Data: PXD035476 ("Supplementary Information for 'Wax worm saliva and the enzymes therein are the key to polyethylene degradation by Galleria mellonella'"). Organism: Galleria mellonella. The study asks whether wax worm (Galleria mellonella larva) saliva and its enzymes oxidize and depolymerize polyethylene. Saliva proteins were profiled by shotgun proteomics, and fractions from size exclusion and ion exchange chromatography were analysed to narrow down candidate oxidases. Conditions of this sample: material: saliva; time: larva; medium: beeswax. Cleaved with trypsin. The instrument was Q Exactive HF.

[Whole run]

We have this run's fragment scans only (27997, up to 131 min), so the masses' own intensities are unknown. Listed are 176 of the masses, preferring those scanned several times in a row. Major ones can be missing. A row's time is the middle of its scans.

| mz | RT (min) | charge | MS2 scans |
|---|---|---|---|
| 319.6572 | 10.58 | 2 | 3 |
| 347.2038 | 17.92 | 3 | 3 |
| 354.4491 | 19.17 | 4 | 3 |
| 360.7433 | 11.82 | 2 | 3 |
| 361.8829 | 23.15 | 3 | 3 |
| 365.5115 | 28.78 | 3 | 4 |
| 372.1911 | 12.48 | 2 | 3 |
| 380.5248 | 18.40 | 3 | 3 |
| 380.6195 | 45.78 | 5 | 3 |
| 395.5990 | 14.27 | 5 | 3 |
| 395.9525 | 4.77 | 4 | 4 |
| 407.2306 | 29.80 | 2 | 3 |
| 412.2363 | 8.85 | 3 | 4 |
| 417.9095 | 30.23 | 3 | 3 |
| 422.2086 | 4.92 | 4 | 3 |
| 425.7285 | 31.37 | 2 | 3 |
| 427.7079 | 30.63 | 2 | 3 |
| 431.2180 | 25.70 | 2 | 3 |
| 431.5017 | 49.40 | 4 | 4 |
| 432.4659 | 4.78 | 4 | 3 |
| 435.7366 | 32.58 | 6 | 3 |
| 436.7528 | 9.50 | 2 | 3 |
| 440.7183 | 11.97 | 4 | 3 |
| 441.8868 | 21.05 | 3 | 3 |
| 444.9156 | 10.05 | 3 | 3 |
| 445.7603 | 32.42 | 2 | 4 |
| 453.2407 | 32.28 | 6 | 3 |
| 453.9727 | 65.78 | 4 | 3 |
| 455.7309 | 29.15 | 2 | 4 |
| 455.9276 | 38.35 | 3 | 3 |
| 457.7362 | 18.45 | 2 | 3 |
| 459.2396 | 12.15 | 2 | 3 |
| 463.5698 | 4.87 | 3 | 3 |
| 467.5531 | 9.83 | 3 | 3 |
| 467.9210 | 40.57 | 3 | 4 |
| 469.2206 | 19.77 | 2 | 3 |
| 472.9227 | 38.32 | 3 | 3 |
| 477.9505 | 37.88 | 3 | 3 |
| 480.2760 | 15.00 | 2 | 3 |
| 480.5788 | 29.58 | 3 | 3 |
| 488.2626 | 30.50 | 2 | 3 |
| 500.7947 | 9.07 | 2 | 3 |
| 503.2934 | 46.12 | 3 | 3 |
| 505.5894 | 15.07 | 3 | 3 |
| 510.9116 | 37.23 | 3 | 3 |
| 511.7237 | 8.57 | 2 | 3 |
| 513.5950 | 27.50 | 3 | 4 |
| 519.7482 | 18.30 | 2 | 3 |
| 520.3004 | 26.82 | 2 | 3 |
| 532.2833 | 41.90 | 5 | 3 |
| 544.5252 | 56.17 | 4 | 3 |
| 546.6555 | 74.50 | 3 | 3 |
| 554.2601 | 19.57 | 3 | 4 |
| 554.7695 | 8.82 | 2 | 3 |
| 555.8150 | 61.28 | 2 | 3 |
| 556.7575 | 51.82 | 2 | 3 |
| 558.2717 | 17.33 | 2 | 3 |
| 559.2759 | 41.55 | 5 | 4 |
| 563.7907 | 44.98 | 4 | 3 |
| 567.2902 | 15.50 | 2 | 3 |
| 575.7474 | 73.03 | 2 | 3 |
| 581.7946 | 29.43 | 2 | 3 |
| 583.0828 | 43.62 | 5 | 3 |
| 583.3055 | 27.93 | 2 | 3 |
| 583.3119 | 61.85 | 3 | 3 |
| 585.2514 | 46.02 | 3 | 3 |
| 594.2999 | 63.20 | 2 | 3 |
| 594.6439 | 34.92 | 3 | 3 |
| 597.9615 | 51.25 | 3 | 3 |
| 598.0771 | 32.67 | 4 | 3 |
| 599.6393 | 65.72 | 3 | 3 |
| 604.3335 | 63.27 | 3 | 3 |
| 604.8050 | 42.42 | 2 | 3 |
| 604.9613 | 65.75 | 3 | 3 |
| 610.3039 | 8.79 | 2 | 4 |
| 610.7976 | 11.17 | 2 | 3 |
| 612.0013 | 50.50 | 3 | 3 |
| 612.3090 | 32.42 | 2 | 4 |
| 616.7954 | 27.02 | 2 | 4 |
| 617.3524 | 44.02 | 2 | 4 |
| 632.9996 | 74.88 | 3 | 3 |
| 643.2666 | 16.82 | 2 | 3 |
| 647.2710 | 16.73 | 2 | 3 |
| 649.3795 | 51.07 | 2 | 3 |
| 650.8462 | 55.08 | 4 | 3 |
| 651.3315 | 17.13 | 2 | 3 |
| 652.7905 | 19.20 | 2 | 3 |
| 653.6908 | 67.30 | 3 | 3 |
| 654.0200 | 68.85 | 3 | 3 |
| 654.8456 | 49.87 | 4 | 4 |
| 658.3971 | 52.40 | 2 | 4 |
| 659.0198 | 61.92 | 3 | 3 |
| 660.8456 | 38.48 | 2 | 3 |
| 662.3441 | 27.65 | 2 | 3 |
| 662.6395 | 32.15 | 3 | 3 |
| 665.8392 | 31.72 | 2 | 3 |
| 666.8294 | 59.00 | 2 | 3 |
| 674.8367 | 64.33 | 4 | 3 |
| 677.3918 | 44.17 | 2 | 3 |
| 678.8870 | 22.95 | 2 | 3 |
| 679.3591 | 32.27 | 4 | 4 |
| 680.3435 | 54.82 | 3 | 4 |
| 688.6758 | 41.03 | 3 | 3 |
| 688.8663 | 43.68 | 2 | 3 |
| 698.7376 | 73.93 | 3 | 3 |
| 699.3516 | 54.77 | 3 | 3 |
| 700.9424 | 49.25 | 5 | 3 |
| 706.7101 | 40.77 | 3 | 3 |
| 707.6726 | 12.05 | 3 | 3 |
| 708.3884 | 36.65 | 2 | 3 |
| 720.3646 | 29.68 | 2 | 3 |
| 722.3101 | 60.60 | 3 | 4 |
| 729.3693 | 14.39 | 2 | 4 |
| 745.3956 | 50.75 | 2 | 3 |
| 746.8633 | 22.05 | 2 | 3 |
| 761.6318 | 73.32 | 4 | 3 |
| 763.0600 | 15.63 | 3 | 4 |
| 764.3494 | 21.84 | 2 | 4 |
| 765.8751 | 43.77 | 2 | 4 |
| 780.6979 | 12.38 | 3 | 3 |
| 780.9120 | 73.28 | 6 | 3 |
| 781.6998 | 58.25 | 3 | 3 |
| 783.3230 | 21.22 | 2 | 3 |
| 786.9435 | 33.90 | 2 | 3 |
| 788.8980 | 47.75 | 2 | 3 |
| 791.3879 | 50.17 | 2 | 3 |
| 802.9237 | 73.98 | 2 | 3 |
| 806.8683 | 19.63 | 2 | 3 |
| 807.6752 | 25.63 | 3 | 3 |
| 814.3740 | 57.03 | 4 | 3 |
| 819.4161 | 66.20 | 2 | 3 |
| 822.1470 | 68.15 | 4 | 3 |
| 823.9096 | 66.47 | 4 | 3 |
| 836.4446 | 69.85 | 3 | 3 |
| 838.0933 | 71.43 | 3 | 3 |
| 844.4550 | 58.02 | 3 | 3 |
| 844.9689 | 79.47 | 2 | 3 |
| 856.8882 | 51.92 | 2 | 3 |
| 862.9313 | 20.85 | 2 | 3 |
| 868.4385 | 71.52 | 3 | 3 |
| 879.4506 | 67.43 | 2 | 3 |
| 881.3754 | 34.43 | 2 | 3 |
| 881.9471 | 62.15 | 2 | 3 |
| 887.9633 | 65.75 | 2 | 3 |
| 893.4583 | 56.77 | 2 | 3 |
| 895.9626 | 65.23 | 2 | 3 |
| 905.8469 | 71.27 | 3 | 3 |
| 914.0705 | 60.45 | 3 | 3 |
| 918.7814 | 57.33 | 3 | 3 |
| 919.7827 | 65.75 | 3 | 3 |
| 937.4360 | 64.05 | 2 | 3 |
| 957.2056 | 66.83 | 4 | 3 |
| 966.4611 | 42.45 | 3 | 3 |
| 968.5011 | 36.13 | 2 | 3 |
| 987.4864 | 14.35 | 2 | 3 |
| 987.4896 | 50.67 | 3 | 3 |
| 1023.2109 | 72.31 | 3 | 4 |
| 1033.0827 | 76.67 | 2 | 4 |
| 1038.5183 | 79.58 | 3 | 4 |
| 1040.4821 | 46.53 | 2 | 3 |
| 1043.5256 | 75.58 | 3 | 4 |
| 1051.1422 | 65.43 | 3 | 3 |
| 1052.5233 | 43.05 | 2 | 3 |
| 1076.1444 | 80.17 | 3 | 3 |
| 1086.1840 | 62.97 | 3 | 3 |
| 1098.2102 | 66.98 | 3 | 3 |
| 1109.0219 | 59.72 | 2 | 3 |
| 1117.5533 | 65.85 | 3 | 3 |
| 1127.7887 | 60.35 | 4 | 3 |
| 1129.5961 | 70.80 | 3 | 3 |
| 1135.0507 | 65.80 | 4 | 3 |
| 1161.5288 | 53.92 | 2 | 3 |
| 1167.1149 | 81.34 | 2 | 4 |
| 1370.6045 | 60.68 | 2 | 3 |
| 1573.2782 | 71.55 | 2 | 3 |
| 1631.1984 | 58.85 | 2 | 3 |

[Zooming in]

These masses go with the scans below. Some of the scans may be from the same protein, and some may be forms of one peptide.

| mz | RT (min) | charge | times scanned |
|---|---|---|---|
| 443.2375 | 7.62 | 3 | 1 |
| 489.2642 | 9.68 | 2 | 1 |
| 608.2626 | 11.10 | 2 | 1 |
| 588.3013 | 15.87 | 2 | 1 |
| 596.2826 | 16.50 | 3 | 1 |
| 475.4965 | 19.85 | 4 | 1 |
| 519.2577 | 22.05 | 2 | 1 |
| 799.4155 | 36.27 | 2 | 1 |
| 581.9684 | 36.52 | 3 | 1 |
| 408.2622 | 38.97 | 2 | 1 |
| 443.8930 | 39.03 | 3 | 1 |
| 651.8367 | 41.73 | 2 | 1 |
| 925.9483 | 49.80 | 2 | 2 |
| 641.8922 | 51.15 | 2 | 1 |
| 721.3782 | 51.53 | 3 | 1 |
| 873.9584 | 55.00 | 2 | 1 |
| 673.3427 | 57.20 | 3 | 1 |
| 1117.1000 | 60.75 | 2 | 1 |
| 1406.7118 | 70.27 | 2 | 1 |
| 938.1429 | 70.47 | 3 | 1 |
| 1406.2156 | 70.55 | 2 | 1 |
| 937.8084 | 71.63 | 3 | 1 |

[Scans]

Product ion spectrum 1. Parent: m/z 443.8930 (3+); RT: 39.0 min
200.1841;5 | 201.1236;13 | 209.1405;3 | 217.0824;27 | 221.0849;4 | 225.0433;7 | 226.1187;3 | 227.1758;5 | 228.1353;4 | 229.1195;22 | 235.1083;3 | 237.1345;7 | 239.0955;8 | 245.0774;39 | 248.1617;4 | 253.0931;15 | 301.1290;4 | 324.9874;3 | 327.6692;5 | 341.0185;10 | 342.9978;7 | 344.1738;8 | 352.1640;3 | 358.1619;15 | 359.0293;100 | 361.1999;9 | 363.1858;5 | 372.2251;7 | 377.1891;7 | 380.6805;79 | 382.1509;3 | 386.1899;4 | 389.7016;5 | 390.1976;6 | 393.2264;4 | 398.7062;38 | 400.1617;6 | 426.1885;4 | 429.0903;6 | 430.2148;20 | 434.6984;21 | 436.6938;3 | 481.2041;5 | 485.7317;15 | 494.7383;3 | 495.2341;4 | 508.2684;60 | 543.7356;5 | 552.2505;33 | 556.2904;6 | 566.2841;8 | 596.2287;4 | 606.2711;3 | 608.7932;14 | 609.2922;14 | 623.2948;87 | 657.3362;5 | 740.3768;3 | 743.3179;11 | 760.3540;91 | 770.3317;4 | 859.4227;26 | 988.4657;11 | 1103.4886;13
Peptide: IIDEVHDFWR 99%
Source protein: inorganic diphosphatase (LOC113513493, A0A6J1WGQ6)
Assignments:
int ID-CO: 201.1236
int VH-CO: 209.1405
int DE-CO: 217.0824
b2: 227.1758
int ID: 229.1195
int VH: 237.1345
int DE: 245.0774
int HD: 253.0931
y2-NH3: 344.1738
int VHD: 352.1640
int IDE: 358.1619
y2: 361.1999
y5++: 380.6805
int HDF: 400.1617
y6++: 430.2148
int DEVH: 481.2041
y7-H2O++: 485.7317
y7++: 494.7383
y3: 508.2684
y8-NH3++: 543.7356
y8++: 552.2505
y4-NH3: 606.2711
y9++: 608.7932
y9++ iso1: 609.2922
y4: 623.2948
y5: 760.3540
y6: 859.4227
y7: 988.4657
y8: 1103.4886

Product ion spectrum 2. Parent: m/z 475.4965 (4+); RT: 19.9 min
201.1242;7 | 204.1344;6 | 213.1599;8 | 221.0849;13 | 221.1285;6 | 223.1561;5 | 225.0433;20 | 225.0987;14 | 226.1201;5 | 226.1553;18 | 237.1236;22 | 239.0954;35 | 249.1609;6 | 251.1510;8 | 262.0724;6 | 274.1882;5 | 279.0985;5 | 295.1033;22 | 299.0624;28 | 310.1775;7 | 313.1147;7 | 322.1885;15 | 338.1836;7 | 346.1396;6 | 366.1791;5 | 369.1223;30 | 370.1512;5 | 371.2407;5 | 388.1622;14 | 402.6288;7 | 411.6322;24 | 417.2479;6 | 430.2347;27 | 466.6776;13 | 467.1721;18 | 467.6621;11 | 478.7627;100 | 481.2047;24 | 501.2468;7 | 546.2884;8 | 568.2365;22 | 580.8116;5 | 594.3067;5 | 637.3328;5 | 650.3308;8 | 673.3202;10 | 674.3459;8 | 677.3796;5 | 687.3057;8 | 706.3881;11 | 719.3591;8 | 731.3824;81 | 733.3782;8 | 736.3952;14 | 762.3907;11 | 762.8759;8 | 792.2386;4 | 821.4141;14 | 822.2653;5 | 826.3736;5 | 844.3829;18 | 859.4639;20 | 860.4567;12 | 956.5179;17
Peptide: VLYSHLDDPKGQEIER 99%
Source protein: Aconitate hydratase, mitochondrial (LOC113510586, A0A6J1WHI1)
Assignments:
b2: 213.1599
int SHL: 338.1836
int HLD: 366.1791
int YSH-H2O: 370.1512
int YSH: 388.1622
y3: 417.2479
y7++: 430.2347
y8++: 478.7627
int HLDD: 481.2047
int LYSH: 501.2468
y4: 546.2884
y11++: 650.3308
y5: 674.3459
y7: 859.4639
y8: 956.5179

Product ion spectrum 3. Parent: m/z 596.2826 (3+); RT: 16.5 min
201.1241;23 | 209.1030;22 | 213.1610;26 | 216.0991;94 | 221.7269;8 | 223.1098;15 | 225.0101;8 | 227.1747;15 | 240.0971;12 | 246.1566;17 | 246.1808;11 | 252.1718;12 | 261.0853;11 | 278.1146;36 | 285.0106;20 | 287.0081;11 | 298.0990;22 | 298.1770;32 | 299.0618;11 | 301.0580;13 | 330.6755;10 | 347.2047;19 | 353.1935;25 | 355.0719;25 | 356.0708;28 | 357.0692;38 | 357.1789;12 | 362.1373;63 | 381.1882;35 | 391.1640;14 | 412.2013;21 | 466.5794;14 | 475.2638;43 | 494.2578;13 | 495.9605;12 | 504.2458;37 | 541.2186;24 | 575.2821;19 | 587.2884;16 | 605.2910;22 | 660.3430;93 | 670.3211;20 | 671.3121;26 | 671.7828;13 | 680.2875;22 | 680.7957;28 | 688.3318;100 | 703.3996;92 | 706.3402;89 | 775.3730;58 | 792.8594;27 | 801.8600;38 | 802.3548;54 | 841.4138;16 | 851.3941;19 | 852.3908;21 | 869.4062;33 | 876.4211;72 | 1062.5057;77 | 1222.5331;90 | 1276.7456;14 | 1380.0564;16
Peptide: AITAAHC[+57.0215]WTDGQQTAR 99%
Source protein: Brachyurin-like (LOC113511502, A0A6J3C2C7)
Assignments:
y2: 246.1566
y6++: 330.6755
y3: 347.2047
int TAAH: 381.1882
y4: 475.2638
y6: 660.3430
y11-NH3++: 671.7828
y7: 775.3730
y14-H2O++: 792.8594
y14++: 801.8600
y14++ iso1: 802.3548
y8: 876.4211
y9: 1062.5057
y10: 1222.5331

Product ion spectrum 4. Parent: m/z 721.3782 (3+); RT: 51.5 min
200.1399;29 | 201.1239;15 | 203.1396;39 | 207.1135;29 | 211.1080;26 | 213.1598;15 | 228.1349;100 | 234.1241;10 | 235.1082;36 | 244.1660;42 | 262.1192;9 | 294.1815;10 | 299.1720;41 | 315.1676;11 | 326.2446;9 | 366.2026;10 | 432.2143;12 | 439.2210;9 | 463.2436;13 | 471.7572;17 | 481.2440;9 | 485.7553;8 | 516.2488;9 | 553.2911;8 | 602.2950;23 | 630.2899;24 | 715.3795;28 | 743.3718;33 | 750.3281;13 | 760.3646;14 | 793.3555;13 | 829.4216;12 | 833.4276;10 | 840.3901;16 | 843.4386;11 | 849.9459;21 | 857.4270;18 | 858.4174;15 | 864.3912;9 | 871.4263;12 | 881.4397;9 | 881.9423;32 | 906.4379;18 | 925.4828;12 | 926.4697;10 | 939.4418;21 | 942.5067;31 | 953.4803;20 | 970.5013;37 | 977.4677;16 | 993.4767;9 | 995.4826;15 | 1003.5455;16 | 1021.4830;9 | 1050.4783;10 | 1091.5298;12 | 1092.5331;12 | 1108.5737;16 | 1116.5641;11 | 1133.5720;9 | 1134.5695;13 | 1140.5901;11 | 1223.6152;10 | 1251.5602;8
Peptide: none found

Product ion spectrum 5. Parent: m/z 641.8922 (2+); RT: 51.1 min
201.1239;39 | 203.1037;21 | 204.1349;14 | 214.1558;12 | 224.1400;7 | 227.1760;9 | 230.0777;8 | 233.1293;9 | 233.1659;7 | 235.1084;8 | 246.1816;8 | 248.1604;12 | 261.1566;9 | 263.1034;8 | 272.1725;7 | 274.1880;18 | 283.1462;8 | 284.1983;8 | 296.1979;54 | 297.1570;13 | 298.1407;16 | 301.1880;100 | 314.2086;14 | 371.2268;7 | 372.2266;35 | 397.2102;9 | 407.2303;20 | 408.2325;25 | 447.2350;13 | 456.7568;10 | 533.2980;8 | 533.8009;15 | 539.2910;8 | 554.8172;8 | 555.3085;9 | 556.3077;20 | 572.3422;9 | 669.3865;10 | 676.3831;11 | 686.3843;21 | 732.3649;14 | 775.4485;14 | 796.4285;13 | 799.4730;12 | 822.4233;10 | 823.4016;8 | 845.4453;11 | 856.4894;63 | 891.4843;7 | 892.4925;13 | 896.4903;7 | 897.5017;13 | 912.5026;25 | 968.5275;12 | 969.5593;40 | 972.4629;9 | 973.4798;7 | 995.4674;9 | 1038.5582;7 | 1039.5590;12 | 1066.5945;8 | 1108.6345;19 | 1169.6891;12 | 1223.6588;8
Peptide: ISLLGLNSLAPGK 99%
Source protein: Aconitate hydratase, mitochondrial (LOC113510586, A0A6J1WHI1)
Assignments:
b2: 201.1239
y2: 204.1349
int LL: 227.1760
int LLG: 284.1983
b3-H2O: 296.1979
y3: 301.1880
b3: 314.2086
int SLLG: 371.2268
y4: 372.2266
y6: 572.3422
y7: 686.3843
y8: 799.4730
y9: 856.4894
y12: 1169.6891

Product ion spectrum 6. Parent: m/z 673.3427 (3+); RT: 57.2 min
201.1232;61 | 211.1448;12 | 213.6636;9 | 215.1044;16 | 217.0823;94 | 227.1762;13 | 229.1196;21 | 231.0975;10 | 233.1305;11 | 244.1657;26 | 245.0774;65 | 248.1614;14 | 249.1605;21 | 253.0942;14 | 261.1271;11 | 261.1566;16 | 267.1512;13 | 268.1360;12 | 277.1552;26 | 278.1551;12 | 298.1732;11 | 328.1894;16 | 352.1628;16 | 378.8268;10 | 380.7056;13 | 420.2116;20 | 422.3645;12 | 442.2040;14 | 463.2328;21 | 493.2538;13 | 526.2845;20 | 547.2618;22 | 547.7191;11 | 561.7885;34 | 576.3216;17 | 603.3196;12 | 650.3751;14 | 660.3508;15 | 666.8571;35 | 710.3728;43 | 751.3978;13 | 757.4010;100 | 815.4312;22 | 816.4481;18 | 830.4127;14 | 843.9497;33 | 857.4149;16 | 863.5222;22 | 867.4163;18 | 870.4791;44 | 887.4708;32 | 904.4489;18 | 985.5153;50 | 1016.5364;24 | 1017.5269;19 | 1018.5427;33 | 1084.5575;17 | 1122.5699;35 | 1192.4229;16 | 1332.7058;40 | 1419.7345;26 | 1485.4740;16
Peptide: DESGPISPLHDIPLWADR 99%
Source protein: inorganic diphosphatase (LOC113513493, A0A6J1WGQ6)
Assignments:
int IS: 201.1232
int PI: 211.1448
a2: 217.0823
int DI: 229.1196
b2: 245.0774
int HD: 253.0942
int PLHD: 463.2328
y8++: 493.2538
y4: 547.2618
y9++: 561.7885
y5: 660.3508
y11++: 666.8571
y12++: 710.3728
y6: 757.4010
y14++: 815.4312
y15++: 843.9497
y7: 870.4791
y16++: 887.4708
y8: 985.5153
y9: 1122.5699
y11: 1332.7058
y12: 1419.7345

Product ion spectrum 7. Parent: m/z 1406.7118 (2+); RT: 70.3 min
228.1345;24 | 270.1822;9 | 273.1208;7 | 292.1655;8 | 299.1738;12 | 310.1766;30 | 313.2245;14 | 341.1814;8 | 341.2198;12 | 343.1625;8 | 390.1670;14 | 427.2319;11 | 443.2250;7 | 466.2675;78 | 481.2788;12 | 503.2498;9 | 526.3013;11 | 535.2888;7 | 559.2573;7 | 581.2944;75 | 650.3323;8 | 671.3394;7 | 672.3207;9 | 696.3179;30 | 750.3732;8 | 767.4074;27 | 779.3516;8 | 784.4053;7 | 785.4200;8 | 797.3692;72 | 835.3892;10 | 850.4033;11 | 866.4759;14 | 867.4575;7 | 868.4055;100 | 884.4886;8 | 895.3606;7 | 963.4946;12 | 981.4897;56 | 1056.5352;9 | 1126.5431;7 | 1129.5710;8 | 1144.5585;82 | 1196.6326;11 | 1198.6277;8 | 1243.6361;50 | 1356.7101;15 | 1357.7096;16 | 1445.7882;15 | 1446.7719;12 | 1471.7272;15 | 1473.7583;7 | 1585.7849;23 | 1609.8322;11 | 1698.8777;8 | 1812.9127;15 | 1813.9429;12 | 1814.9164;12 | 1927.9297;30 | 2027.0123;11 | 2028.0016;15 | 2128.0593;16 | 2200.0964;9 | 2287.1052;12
Peptide: VAGLGQSATVDNLNDIVYLATDN[+0.9840]GVYK via the M+1 peak 90%
Source protein: Uncharacterized protein LOC113523250 (LOC113523250, A0ABM3M901)
Assignments:
b3: 228.1345
int GQS: 273.1208
y2-H2O: 292.1655
int LGQ: 299.1738
y2: 310.1766
a4: 313.2245
b4: 341.2198
int DNL: 343.1625
y4: 466.2675
b6: 526.3013
y5: 581.2944
y6: 696.3179
b9-H2O: 767.4074
y7-H2O: 779.3516
b9: 785.4200
y7: 797.3692
y8-H2O: 850.4033
b10-H2O: 866.4759
b10-NH3: 867.4575
y8: 868.4055
b10: 884.4886
y9-H2O: 963.4946
y9: 981.4897
y10-H2O: 1126.5431
y10: 1144.5585
y11: 1243.6361
y12: 1356.7101
y12 iso1: 1357.7096
y13: 1471.7272
y14: 1585.7849
y15: 1698.8777
y16: 1812.9127
y17: 1927.9297
y18: 2027.0123
y18 iso1: 2028.0016
y19: 2128.0593

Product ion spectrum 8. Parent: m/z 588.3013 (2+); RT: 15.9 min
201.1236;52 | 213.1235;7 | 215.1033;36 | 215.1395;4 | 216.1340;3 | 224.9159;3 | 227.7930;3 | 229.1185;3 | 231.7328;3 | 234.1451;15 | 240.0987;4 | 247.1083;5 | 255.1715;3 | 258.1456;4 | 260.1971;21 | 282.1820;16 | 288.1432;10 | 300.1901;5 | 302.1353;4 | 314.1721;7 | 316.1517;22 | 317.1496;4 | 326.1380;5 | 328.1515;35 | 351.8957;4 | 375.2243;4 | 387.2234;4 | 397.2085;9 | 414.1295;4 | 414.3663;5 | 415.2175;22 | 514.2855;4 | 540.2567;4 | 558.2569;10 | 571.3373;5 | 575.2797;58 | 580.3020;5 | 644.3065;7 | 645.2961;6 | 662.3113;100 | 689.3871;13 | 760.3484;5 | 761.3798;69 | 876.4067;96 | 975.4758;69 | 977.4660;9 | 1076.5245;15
Peptide: VTVDVSPTSDR 99%
Source protein: Aconitate hydratase, mitochondrial (LOC113510586, A0A6J1WHI1)
Assignments:
b2: 201.1236
int VD: 215.1033
b3-H2O: 282.1820
y5++: 288.1432
b3: 300.1901
int DVS: 302.1353
int VDV: 314.1721
int TVD: 316.1517
a4: 387.2234
b4-H2O: 397.2085
b4: 415.2175
b5: 514.2855
y5-NH3: 558.2569
y5: 575.2797
y6-H2O: 644.3065
y6: 662.3113
y7: 761.3798
y8: 876.4067
y9: 975.4758
y10: 1076.5245

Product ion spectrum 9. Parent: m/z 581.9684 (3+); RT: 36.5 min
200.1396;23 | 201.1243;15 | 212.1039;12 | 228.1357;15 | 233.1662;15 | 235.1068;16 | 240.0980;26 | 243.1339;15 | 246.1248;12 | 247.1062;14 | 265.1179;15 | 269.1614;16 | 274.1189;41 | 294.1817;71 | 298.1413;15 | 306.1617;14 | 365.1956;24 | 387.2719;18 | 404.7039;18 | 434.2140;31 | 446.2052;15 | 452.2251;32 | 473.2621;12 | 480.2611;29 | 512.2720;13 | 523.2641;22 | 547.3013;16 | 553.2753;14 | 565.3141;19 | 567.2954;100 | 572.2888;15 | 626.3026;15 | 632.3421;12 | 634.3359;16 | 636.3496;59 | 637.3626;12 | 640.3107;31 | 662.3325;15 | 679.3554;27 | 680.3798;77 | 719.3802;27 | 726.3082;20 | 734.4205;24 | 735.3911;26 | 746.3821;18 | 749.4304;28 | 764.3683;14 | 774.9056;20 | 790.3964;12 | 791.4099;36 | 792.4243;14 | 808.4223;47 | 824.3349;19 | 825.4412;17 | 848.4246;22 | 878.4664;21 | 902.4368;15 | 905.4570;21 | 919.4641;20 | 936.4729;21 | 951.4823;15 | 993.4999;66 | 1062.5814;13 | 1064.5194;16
Peptide: LNHSLNEQQISWFK 99%
Source protein: Aconitate hydratase, mitochondrial (LOC113510586, A0A6J1WHI1)
Assignments:
a2: 200.1396
int SL: 201.1243
b2: 228.1357
int SW-CO: 246.1248
int SW: 274.1189
y2: 294.1817
b3: 365.1956
b7++: 404.7039
b4-H2O: 434.2140
b4: 452.2251
y3: 480.2611
b5-H2O: 547.3013
b5: 565.3141
y4: 567.2954
b6-NH3: 662.3325
b6: 679.3554
y5: 680.3798
b7-H2O: 790.3964
y6-NH3: 791.4099
y7-NH3: 919.4641
b9: 1064.5194

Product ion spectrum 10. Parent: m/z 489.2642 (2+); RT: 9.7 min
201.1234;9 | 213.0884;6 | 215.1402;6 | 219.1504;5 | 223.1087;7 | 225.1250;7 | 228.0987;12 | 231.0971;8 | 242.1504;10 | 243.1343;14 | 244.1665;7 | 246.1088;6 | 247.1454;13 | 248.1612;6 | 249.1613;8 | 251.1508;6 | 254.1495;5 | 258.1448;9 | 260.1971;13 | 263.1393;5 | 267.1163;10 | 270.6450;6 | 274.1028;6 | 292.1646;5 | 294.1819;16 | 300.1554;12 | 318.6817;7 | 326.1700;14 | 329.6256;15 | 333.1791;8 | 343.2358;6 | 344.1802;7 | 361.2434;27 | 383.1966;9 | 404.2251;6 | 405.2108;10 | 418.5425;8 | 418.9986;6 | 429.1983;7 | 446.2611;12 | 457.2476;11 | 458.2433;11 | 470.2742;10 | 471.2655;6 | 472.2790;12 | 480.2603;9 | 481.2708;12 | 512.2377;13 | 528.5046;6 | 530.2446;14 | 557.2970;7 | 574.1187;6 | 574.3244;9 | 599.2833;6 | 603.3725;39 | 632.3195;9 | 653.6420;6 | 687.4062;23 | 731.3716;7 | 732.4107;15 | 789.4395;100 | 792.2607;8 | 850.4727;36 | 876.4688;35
Peptide: TSGEIETIK 99%
Source protein: Uncharacterized protein LOC113523250 (LOC113523250, A0ABM3M901)
Assignments:
b3-H2O: 228.0987
b3: 246.1088
y2: 260.1971
int SGE: 274.1028
int GEI: 300.1554
int IET-H2O: 326.1700
y3-H2O: 343.2358
int IET: 344.1802
y3: 361.2434
int GEIE: 429.1983
y4-H2O: 472.2790
p-H2O++: 480.2603
y5: 603.3725
y6: 732.4107
y7: 789.4395
y8: 876.4688

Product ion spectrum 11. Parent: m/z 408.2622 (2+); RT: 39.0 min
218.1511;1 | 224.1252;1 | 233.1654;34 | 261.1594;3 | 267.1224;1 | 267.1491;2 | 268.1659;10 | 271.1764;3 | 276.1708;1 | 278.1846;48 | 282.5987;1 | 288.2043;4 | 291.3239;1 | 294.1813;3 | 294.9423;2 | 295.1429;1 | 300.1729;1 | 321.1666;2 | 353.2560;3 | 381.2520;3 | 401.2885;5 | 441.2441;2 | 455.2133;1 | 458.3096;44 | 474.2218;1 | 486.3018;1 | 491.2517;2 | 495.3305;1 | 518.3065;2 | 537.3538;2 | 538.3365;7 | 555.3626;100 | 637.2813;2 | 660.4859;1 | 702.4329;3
Peptide: LFPGLLR 99%
Source protein: inorganic diphosphatase (LOC113513493, A0A6J1WGQ6)
Assignments:
a2: 233.1654
b2: 261.1594
int PGL: 268.1659
y2-NH3: 271.1764
y5++: 278.1846
y2: 288.2043
int PGLL: 381.2520
y3: 401.2885
y4: 458.3096
y5-NH3: 538.3365
y5: 555.3626
y6: 702.4329

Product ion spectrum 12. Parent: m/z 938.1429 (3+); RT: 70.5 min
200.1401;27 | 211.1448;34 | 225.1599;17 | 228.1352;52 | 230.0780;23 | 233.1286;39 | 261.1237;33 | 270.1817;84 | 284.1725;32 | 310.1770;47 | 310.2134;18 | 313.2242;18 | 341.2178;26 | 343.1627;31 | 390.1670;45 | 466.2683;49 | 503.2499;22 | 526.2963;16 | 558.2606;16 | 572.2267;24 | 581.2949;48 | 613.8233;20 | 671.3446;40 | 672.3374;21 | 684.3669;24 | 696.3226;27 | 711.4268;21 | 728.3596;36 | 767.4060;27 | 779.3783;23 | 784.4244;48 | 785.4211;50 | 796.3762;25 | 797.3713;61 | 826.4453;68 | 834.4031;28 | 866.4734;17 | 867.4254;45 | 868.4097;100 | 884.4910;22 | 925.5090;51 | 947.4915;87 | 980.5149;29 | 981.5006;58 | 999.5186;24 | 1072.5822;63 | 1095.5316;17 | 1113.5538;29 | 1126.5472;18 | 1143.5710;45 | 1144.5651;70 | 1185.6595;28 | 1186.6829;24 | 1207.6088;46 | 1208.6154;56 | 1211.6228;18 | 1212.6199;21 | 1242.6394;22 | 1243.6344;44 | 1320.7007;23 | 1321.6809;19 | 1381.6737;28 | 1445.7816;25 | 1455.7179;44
Peptide: VAGLGQSATVDNLNDIVYLATDN[+0.9840]GVYK via the M+1 peak 90%
Source protein: Uncharacterized protein LOC113523250 (LOC113523250, A0ABM3M901)
Assignments:
a3: 200.1401
b3: 228.1352
int DN: 230.0780
y2: 310.1770
a4: 313.2242
b4: 341.2178
int DNL: 343.1627
y4: 466.2683
b6: 526.2963
y5: 581.2949
b8: 684.3669
y6: 696.3226
b9-H2O: 767.4060
b9: 785.4211
y7: 797.3713
b10-H2O: 866.4734
y8: 868.4097
b10: 884.4910
y9: 981.5006
b11: 999.5186
b12-H2O: 1095.5316
b12: 1113.5538
y10-H2O: 1126.5472
y21++: 1143.5710
y10: 1144.5651
y22++: 1207.6088
b13-H2O: 1208.6154
y11: 1243.6344
b15: 1455.7179

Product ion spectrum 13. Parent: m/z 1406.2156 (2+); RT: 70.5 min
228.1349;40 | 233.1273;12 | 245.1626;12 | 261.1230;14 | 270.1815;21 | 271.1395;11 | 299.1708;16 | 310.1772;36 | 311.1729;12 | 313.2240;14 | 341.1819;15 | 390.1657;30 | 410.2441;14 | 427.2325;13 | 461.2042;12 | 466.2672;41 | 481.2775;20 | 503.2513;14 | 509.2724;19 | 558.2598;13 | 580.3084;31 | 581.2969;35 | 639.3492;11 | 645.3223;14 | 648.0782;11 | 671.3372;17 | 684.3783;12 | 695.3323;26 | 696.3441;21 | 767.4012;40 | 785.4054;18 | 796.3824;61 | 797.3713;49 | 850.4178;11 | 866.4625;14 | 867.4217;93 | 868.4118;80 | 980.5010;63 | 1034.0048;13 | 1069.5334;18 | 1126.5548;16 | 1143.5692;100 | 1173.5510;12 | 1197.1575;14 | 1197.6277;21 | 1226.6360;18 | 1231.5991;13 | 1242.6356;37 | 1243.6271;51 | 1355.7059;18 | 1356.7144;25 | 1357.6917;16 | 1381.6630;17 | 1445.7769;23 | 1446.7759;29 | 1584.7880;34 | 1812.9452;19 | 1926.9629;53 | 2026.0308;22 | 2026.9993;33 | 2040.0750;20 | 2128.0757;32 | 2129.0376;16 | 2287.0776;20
Peptide: VAGLGQSATVDNLNDIVYLATDNGVYK via the M+1 peak 95%
Source protein: Uncharacterized protein LOC113523250 (LOC113523250, A0ABM3M901)
Assignments:
b3: 228.1349
int NGV: 271.1395
int LGQ: 299.1708
y2: 310.1772
y4: 466.2672
b6-NH3: 509.2724
y5: 580.3084
b8: 684.3783
y6: 695.3323
b9-H2O: 767.4012
b9: 785.4054
y7: 796.3824
b10-H2O: 866.4625
y8: 867.4217
y9: 980.5010
y10-NH3: 1126.5548
y10: 1143.5692
b13: 1226.6360
y11: 1242.6356
y12: 1355.7059
y12 iso1: 1356.7144
y14: 1584.7880
b18-H2O: 1812.9452
y17: 1926.9629
y18: 2026.0308

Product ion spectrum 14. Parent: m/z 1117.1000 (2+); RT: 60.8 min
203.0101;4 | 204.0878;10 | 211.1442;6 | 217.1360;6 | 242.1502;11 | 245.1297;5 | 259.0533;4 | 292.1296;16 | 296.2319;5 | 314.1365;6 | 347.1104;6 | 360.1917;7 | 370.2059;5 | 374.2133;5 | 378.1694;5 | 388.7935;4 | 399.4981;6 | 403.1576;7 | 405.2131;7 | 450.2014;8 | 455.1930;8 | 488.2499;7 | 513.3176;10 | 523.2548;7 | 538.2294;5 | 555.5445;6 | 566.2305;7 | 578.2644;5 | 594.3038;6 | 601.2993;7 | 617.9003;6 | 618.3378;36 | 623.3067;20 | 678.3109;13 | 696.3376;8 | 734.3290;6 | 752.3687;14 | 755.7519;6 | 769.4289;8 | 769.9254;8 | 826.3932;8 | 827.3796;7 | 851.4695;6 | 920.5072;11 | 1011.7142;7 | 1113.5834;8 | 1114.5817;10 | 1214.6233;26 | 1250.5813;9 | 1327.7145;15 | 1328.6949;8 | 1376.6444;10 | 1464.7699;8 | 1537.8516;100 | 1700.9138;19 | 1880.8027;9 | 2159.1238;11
Peptide: unknown

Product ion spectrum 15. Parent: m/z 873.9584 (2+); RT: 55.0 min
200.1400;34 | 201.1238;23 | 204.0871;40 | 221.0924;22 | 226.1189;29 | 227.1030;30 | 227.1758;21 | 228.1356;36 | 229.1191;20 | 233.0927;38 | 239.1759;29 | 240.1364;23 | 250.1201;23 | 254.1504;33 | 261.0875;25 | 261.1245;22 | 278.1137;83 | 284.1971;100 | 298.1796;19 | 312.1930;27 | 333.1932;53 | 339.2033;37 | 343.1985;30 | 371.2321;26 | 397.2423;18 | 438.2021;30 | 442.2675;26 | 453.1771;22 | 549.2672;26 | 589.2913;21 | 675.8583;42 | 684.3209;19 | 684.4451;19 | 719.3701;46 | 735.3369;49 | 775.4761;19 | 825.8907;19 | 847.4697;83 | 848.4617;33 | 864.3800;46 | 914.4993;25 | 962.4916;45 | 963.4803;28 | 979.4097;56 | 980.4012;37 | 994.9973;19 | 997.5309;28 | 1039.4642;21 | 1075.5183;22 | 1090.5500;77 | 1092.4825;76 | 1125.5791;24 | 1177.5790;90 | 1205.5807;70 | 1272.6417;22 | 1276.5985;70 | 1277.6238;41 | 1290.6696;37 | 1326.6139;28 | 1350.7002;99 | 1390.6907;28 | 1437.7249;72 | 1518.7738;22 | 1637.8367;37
Peptide: VVGTLALIDEGETDWK via the M+1 peak 99%
Source protein: inorganic diphosphatase (LOC113513493, A0A6J1WGQ6)
Assignments:
y2: 333.1932
b4-H2O: 339.2033
int GTLA: 343.1985
int VGTL: 371.2321
y4: 549.2672
y6: 735.3369
y7: 864.3800
y8: 979.4097
y9: 1092.4825
y10: 1205.5807
y11: 1276.5985

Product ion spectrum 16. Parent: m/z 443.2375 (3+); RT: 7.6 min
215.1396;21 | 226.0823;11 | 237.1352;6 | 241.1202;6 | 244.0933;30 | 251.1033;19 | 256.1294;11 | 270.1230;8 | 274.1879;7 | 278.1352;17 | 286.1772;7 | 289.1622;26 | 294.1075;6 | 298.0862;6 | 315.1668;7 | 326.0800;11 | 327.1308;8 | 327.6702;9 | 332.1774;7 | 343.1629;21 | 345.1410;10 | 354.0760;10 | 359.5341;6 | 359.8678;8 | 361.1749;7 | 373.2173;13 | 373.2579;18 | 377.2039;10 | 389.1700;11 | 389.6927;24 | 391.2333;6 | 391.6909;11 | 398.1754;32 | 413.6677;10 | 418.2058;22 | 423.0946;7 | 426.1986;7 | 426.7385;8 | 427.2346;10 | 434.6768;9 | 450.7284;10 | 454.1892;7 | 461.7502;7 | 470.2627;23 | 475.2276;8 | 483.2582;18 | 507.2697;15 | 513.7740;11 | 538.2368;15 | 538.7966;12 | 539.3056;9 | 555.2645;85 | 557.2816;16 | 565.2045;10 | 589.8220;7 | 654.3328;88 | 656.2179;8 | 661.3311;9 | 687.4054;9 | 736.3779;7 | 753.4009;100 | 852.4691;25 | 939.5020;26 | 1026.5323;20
Peptide: ITSSSVVVHENR 99%
Source protein: Brachyurin-like (LOC113511502, A0A6J3C2C7)
Assignments:
b2: 215.1396
int EN-H2O: 226.0823
int VH: 237.1352
int EN: 244.0933
y4++: 278.1352
int SVV: 286.1772
y2: 289.1622
y5++: 327.6702
int SSSV: 361.1749
y6++: 377.2039
y3: 418.2058
y7++: 426.7385
y9++: 513.7740
y4-NH3: 538.2368
y4: 555.2645
y10++: 557.2816
y5: 654.3328
y6-NH3: 736.3779
y6: 753.4009
y7: 852.4691
y8: 939.5020
y9: 1026.5323

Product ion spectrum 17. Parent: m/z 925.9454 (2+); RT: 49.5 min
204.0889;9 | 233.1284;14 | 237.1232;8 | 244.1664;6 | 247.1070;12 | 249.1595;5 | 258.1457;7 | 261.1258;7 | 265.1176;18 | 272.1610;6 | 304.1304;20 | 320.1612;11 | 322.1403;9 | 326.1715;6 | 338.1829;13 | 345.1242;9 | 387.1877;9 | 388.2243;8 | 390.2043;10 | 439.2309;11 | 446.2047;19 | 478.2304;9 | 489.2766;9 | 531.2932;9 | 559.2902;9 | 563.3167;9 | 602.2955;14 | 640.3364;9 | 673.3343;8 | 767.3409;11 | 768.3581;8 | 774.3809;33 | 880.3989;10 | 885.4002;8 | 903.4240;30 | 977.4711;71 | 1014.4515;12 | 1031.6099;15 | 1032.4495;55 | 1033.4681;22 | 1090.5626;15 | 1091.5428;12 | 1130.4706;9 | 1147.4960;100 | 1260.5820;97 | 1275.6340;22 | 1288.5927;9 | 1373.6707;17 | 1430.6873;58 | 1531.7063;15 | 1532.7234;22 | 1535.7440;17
Peptide: VGYTGLLDEETAYTYR 99%
Source protein: Phosphate carrier protein, mitochondrial-like (LOC113517729, A0ABM3N0V4)
Assignments:
int YT-CO: 237.1232
int YT-H2O: 247.1070
int YT: 265.1176
int TGL: 272.1610
int GYT-H2O: 304.1304
b3: 320.1612
int GYT: 322.1403
y2: 338.1829
y3: 439.2309
b5: 478.2304
y4: 602.2955
y5: 673.3343
y6: 774.3809
y7: 903.4240
y8-H2O: 1014.4515
y9-NH3: 1130.4706
y9: 1147.4960
y10: 1260.5820
y11: 1373.6707
y12: 1430.6873

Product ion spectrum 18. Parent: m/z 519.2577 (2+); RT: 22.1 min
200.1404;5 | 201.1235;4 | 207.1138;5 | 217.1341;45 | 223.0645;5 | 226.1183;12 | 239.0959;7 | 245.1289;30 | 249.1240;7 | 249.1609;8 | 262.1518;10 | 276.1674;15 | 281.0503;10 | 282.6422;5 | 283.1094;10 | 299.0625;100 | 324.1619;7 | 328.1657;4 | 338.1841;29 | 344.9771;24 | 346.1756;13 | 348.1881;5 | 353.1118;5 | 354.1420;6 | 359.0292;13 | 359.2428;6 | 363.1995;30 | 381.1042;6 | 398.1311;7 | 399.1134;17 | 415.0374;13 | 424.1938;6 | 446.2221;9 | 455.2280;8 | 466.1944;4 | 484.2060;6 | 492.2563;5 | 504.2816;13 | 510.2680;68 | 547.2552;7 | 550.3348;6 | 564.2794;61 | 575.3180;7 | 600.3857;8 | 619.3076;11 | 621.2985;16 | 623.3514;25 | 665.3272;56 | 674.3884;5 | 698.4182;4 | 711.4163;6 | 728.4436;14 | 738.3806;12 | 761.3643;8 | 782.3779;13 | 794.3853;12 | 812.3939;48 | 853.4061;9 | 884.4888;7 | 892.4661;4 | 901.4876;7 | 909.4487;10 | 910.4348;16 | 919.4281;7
Peptide: GAPFTPEYR 99%
Source protein: inorganic diphosphatase (LOC113513493, A0A6J1WGQ6)
Assignments:
b3: 226.1183
y4++: 282.6422
y5-H2O++: 324.1619
int PFT-H2O: 328.1657
y2: 338.1841
int PFT: 346.1756
y7-H2O++: 446.2221
y7++: 455.2280
y4-NH3: 547.2552
y4: 564.2794
y5: 665.3272
y6-H2O: 794.3853
y6: 812.3939
y7: 909.4487

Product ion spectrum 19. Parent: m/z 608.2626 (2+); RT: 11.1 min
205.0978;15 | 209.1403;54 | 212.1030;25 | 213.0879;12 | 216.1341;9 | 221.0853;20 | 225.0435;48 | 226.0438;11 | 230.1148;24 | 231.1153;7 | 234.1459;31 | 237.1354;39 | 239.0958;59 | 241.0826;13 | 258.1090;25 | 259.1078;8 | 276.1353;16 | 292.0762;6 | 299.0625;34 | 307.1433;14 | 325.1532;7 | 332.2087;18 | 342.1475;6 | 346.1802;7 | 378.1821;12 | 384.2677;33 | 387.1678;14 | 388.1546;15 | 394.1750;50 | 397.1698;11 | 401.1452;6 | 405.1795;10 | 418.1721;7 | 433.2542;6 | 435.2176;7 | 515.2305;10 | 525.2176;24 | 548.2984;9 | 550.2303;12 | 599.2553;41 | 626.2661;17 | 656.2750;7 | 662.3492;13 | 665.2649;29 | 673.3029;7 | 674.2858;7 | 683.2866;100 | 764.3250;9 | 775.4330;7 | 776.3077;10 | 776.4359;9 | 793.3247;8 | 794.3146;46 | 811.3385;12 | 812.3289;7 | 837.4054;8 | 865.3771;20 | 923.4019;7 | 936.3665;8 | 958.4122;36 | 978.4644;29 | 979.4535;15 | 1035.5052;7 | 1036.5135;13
Peptide: QEFQGTMC[+57.0215]SK 99%
Source protein: Uncharacterized protein LOC113523250 (LOC113523250, A0ABM3M901)
Assignments:
y2-H2O: 216.1341
a2: 230.1148
y2: 234.1459
b2-NH3: 241.0826
b2: 258.1090
int FQ: 276.1353
y6++: 342.1475
b3-H2O: 387.1678
b3-NH3: 388.1546
y3: 394.1750
y7-H2O++: 397.1698
b3: 405.1795
b4-H2O: 515.2305
y4: 525.2176
p-H2O++: 599.2553
y5: 626.2661
b6-H2O: 673.3029
b6-NH3: 674.2858
y6: 683.2866
y7-NH3: 794.3146
y7: 811.3385
y8: 958.4122

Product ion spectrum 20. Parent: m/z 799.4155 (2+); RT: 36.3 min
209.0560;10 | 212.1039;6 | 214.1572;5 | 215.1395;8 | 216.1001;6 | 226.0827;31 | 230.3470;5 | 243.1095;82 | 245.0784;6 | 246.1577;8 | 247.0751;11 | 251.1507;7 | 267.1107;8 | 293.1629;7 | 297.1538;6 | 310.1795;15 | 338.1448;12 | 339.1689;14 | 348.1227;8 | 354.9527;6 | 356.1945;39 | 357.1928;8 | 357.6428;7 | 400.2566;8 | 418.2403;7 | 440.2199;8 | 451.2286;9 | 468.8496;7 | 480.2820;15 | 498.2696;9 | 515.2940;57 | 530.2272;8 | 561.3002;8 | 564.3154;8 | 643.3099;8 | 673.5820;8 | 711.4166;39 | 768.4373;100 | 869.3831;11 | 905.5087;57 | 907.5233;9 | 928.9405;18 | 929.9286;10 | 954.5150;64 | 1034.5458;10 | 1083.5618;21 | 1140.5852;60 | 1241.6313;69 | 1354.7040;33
Peptide: NQLTGEWGPVPATAR via the M+1 peak 99%
Source protein: Aconitate hydratase, mitochondrial (LOC113510586, A0A6J1WHI1)
Assignments:
int LT: 215.1395
b2-NH3: 226.0827
b2: 243.1095
y2: 246.1577
b3-NH3: 339.1689
b3: 356.1945
y4: 418.2403
b4-NH3: 440.2199
y5-NH3: 498.2696
y5: 515.2940
b6: 643.3099
y7: 711.4166
y8: 768.4373
b8-NH3: 869.3831
y9: 954.5150
y10: 1083.5618
y11: 1140.5852
y12: 1241.6313
y13: 1354.7040

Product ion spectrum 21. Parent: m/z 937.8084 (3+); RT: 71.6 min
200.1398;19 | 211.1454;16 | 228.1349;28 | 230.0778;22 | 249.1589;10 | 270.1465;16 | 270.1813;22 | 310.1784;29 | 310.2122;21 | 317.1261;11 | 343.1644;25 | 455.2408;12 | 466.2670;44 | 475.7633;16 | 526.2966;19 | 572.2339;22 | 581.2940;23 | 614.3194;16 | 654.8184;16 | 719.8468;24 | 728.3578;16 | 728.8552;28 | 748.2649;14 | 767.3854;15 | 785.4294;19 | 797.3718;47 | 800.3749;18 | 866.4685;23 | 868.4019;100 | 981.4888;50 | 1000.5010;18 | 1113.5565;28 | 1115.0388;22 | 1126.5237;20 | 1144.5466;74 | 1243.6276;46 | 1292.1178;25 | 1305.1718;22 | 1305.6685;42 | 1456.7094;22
Peptide: VAGLGQSATVDNLNDIVYLATDN[+0.9840]GVYK 90%
Source protein: Uncharacterized protein LOC113523250 (LOC113523250, A0ABM3M901)
Assignments:
a3: 200.1398
b3: 228.1349
int DN: 230.0778
y2: 310.1784
int DNL: 343.1644
y4: 466.2670
b6: 526.2966
y5: 581.2940
b9: 785.4294
y7: 797.3718
b10-H2O: 866.4685
y8: 868.4019
y9: 981.4888
b12: 1113.5565
y10-H2O: 1126.5237
y10: 1144.5466
y11: 1243.6276

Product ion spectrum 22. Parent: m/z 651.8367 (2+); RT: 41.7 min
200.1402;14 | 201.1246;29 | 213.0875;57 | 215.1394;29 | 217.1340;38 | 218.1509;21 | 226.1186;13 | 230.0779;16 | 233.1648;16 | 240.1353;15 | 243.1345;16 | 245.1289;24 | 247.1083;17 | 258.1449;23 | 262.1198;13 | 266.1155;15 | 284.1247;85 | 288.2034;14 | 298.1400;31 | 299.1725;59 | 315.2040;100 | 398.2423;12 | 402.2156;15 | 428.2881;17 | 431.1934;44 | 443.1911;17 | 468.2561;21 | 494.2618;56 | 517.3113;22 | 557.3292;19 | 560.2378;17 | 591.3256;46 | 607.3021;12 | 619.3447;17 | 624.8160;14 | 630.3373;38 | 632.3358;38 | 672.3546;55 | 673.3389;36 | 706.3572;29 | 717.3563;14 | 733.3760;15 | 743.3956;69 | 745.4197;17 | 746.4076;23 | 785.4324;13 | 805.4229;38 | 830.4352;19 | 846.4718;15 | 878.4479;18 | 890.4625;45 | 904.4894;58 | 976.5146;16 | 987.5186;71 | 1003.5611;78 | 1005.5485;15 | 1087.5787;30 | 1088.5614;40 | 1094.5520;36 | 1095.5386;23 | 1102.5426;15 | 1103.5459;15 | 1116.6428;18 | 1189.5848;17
Peptide: LSDPFADELPAK 99%
Source protein: Aconitate hydratase, mitochondrial (LOC113510586, A0A6J1WHI1)
Assignments:
y2-H2O: 200.1402
b2: 201.1246
y2: 218.1509
b3-H2O: 298.1400
y3: 315.2040
y4: 428.2881
int DPFA: 431.1934
y9++: 494.2618
y5: 557.3292
int PFADE: 560.2378
y6: 672.3546
y7: 743.3956
y8: 890.4625
y9: 987.5186
y10: 1102.5426
y10 iso1: 1103.5459
y11: 1189.5848
Further peaks fit a co-eluting peptide: NAIVVVDATPFR, 2+, precursor 651.37. Ions: b3 299.1725, b4 398.2423, y5 591.3256, y6 706.3572, y7 805.4229, y8 904.4894, y9 1003.5611, y10 1116.6428

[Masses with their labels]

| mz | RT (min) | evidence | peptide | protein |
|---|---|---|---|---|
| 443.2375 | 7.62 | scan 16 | ITSSSVVVHENR | Brachyurin-like (A0A6J3C2C7) |
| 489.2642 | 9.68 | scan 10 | TSGEIETIK | Uncharacterized protein LOC113523250 (A0ABM3M901) |
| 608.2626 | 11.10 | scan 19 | QEFQGTMC[+57.0215]SK | Uncharacterized protein LOC113523250 (A0ABM3M901) |
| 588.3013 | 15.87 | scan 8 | VTVDVSPTSDR | Aconitate hydratase, mitochondrial (A0A6J1WHI1) |
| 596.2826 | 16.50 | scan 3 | AITAAHC[+57.0215]WTDGQQTAR | Brachyurin-like (A0A6J3C2C7) |
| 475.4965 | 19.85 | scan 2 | VLYSHLDDPKGQEIER | Aconitate hydratase, mitochondrial (A0A6J1WHI1) |
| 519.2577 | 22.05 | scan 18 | GAPFTPEYR | inorganic diphosphatase (A0A6J1WGQ6) |
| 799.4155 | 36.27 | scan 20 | NQLTGEWGPVPATAR via the M+1 peak | Aconitate hydratase, mitochondrial (A0A6J1WHI1) |
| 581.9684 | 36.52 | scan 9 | LNHSLNEQQISWFK | Aconitate hydratase, mitochondrial (A0A6J1WHI1) |
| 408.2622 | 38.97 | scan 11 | LFPGLLR | inorganic diphosphatase (A0A6J1WGQ6) |
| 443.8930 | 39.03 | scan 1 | IIDEVHDFWR | inorganic diphosphatase (A0A6J1WGQ6) |
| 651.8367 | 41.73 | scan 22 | LSDPFADELPAK | Aconitate hydratase, mitochondrial (A0A6J1WHI1) |
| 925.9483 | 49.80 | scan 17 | VGYTGLLDEETAYTYR | Phosphate carrier protein, mitochondrial-like (A0ABM3N0V4) |
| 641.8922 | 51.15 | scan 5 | ISLLGLNSLAPGK | Aconitate hydratase, mitochondrial (A0A6J1WHI1) |
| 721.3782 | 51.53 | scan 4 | unassigned | - |
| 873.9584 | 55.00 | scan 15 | VVGTLALIDEGETDWK via the M+1 peak | inorganic diphosphatase (A0A6J1WGQ6) |
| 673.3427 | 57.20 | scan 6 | DESGPISPLHDIPLWADR | inorganic diphosphatase (A0A6J1WGQ6) |
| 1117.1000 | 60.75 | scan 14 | unassigned | - |
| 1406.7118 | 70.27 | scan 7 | VAGLGQSATVDNLNDIVYLATDN[+0.9840]GVYK via the M+1 peak | Uncharacterized protein LOC113523250 (A0ABM3M901) |
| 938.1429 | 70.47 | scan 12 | VAGLGQSATVDNLNDIVYLATDN[+0.9840]GVYK via the M+1 peak | Uncharacterized protein LOC113523250 (A0ABM3M901) |
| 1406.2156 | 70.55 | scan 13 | VAGLGQSATVDNLNDIVYLATDNGVYK via the M+1 peak | Uncharacterized protein LOC113523250 (A0ABM3M901) |
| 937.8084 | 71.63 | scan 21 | VAGLGQSATVDNLNDIVYLATDN[+0.9840]GVYK | Uncharacterized protein LOC113523250 (A0ABM3M901) |

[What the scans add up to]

- Scans 1, 6, 11, 15 and 18: 5 peptides of inorganic diphosphatase (LOC113513493, A0A6J1WGQ6). These scans cover residues 65-73, 78-95, 196-211, 234-240 and 275-284 of its 345 residues.
- Scans 2, 5, 8, 9, 20 and 22: 6 peptides of Aconitate hydratase, mitochondrial (LOC113510586, A0A6J1WHI1). These scans cover residues 73-88, 528-539, 558-568, 638-652, 728-740 and 758-771 of its 786 residues.
- Scans 3 and 16: 2 peptides of Brachyurin-like (LOC113511502, A0A6J3C2C7). These scans cover residues 88-103 and 121-132 of its 279 residues.
- Scans 7, 10, 12, 13, 19 and 21: 3 peptides of Uncharacterized protein LOC113523250 (LOC113523250, A0ABM3M901). These scans cover residues 30-39 and 90-125 of its 333 residues.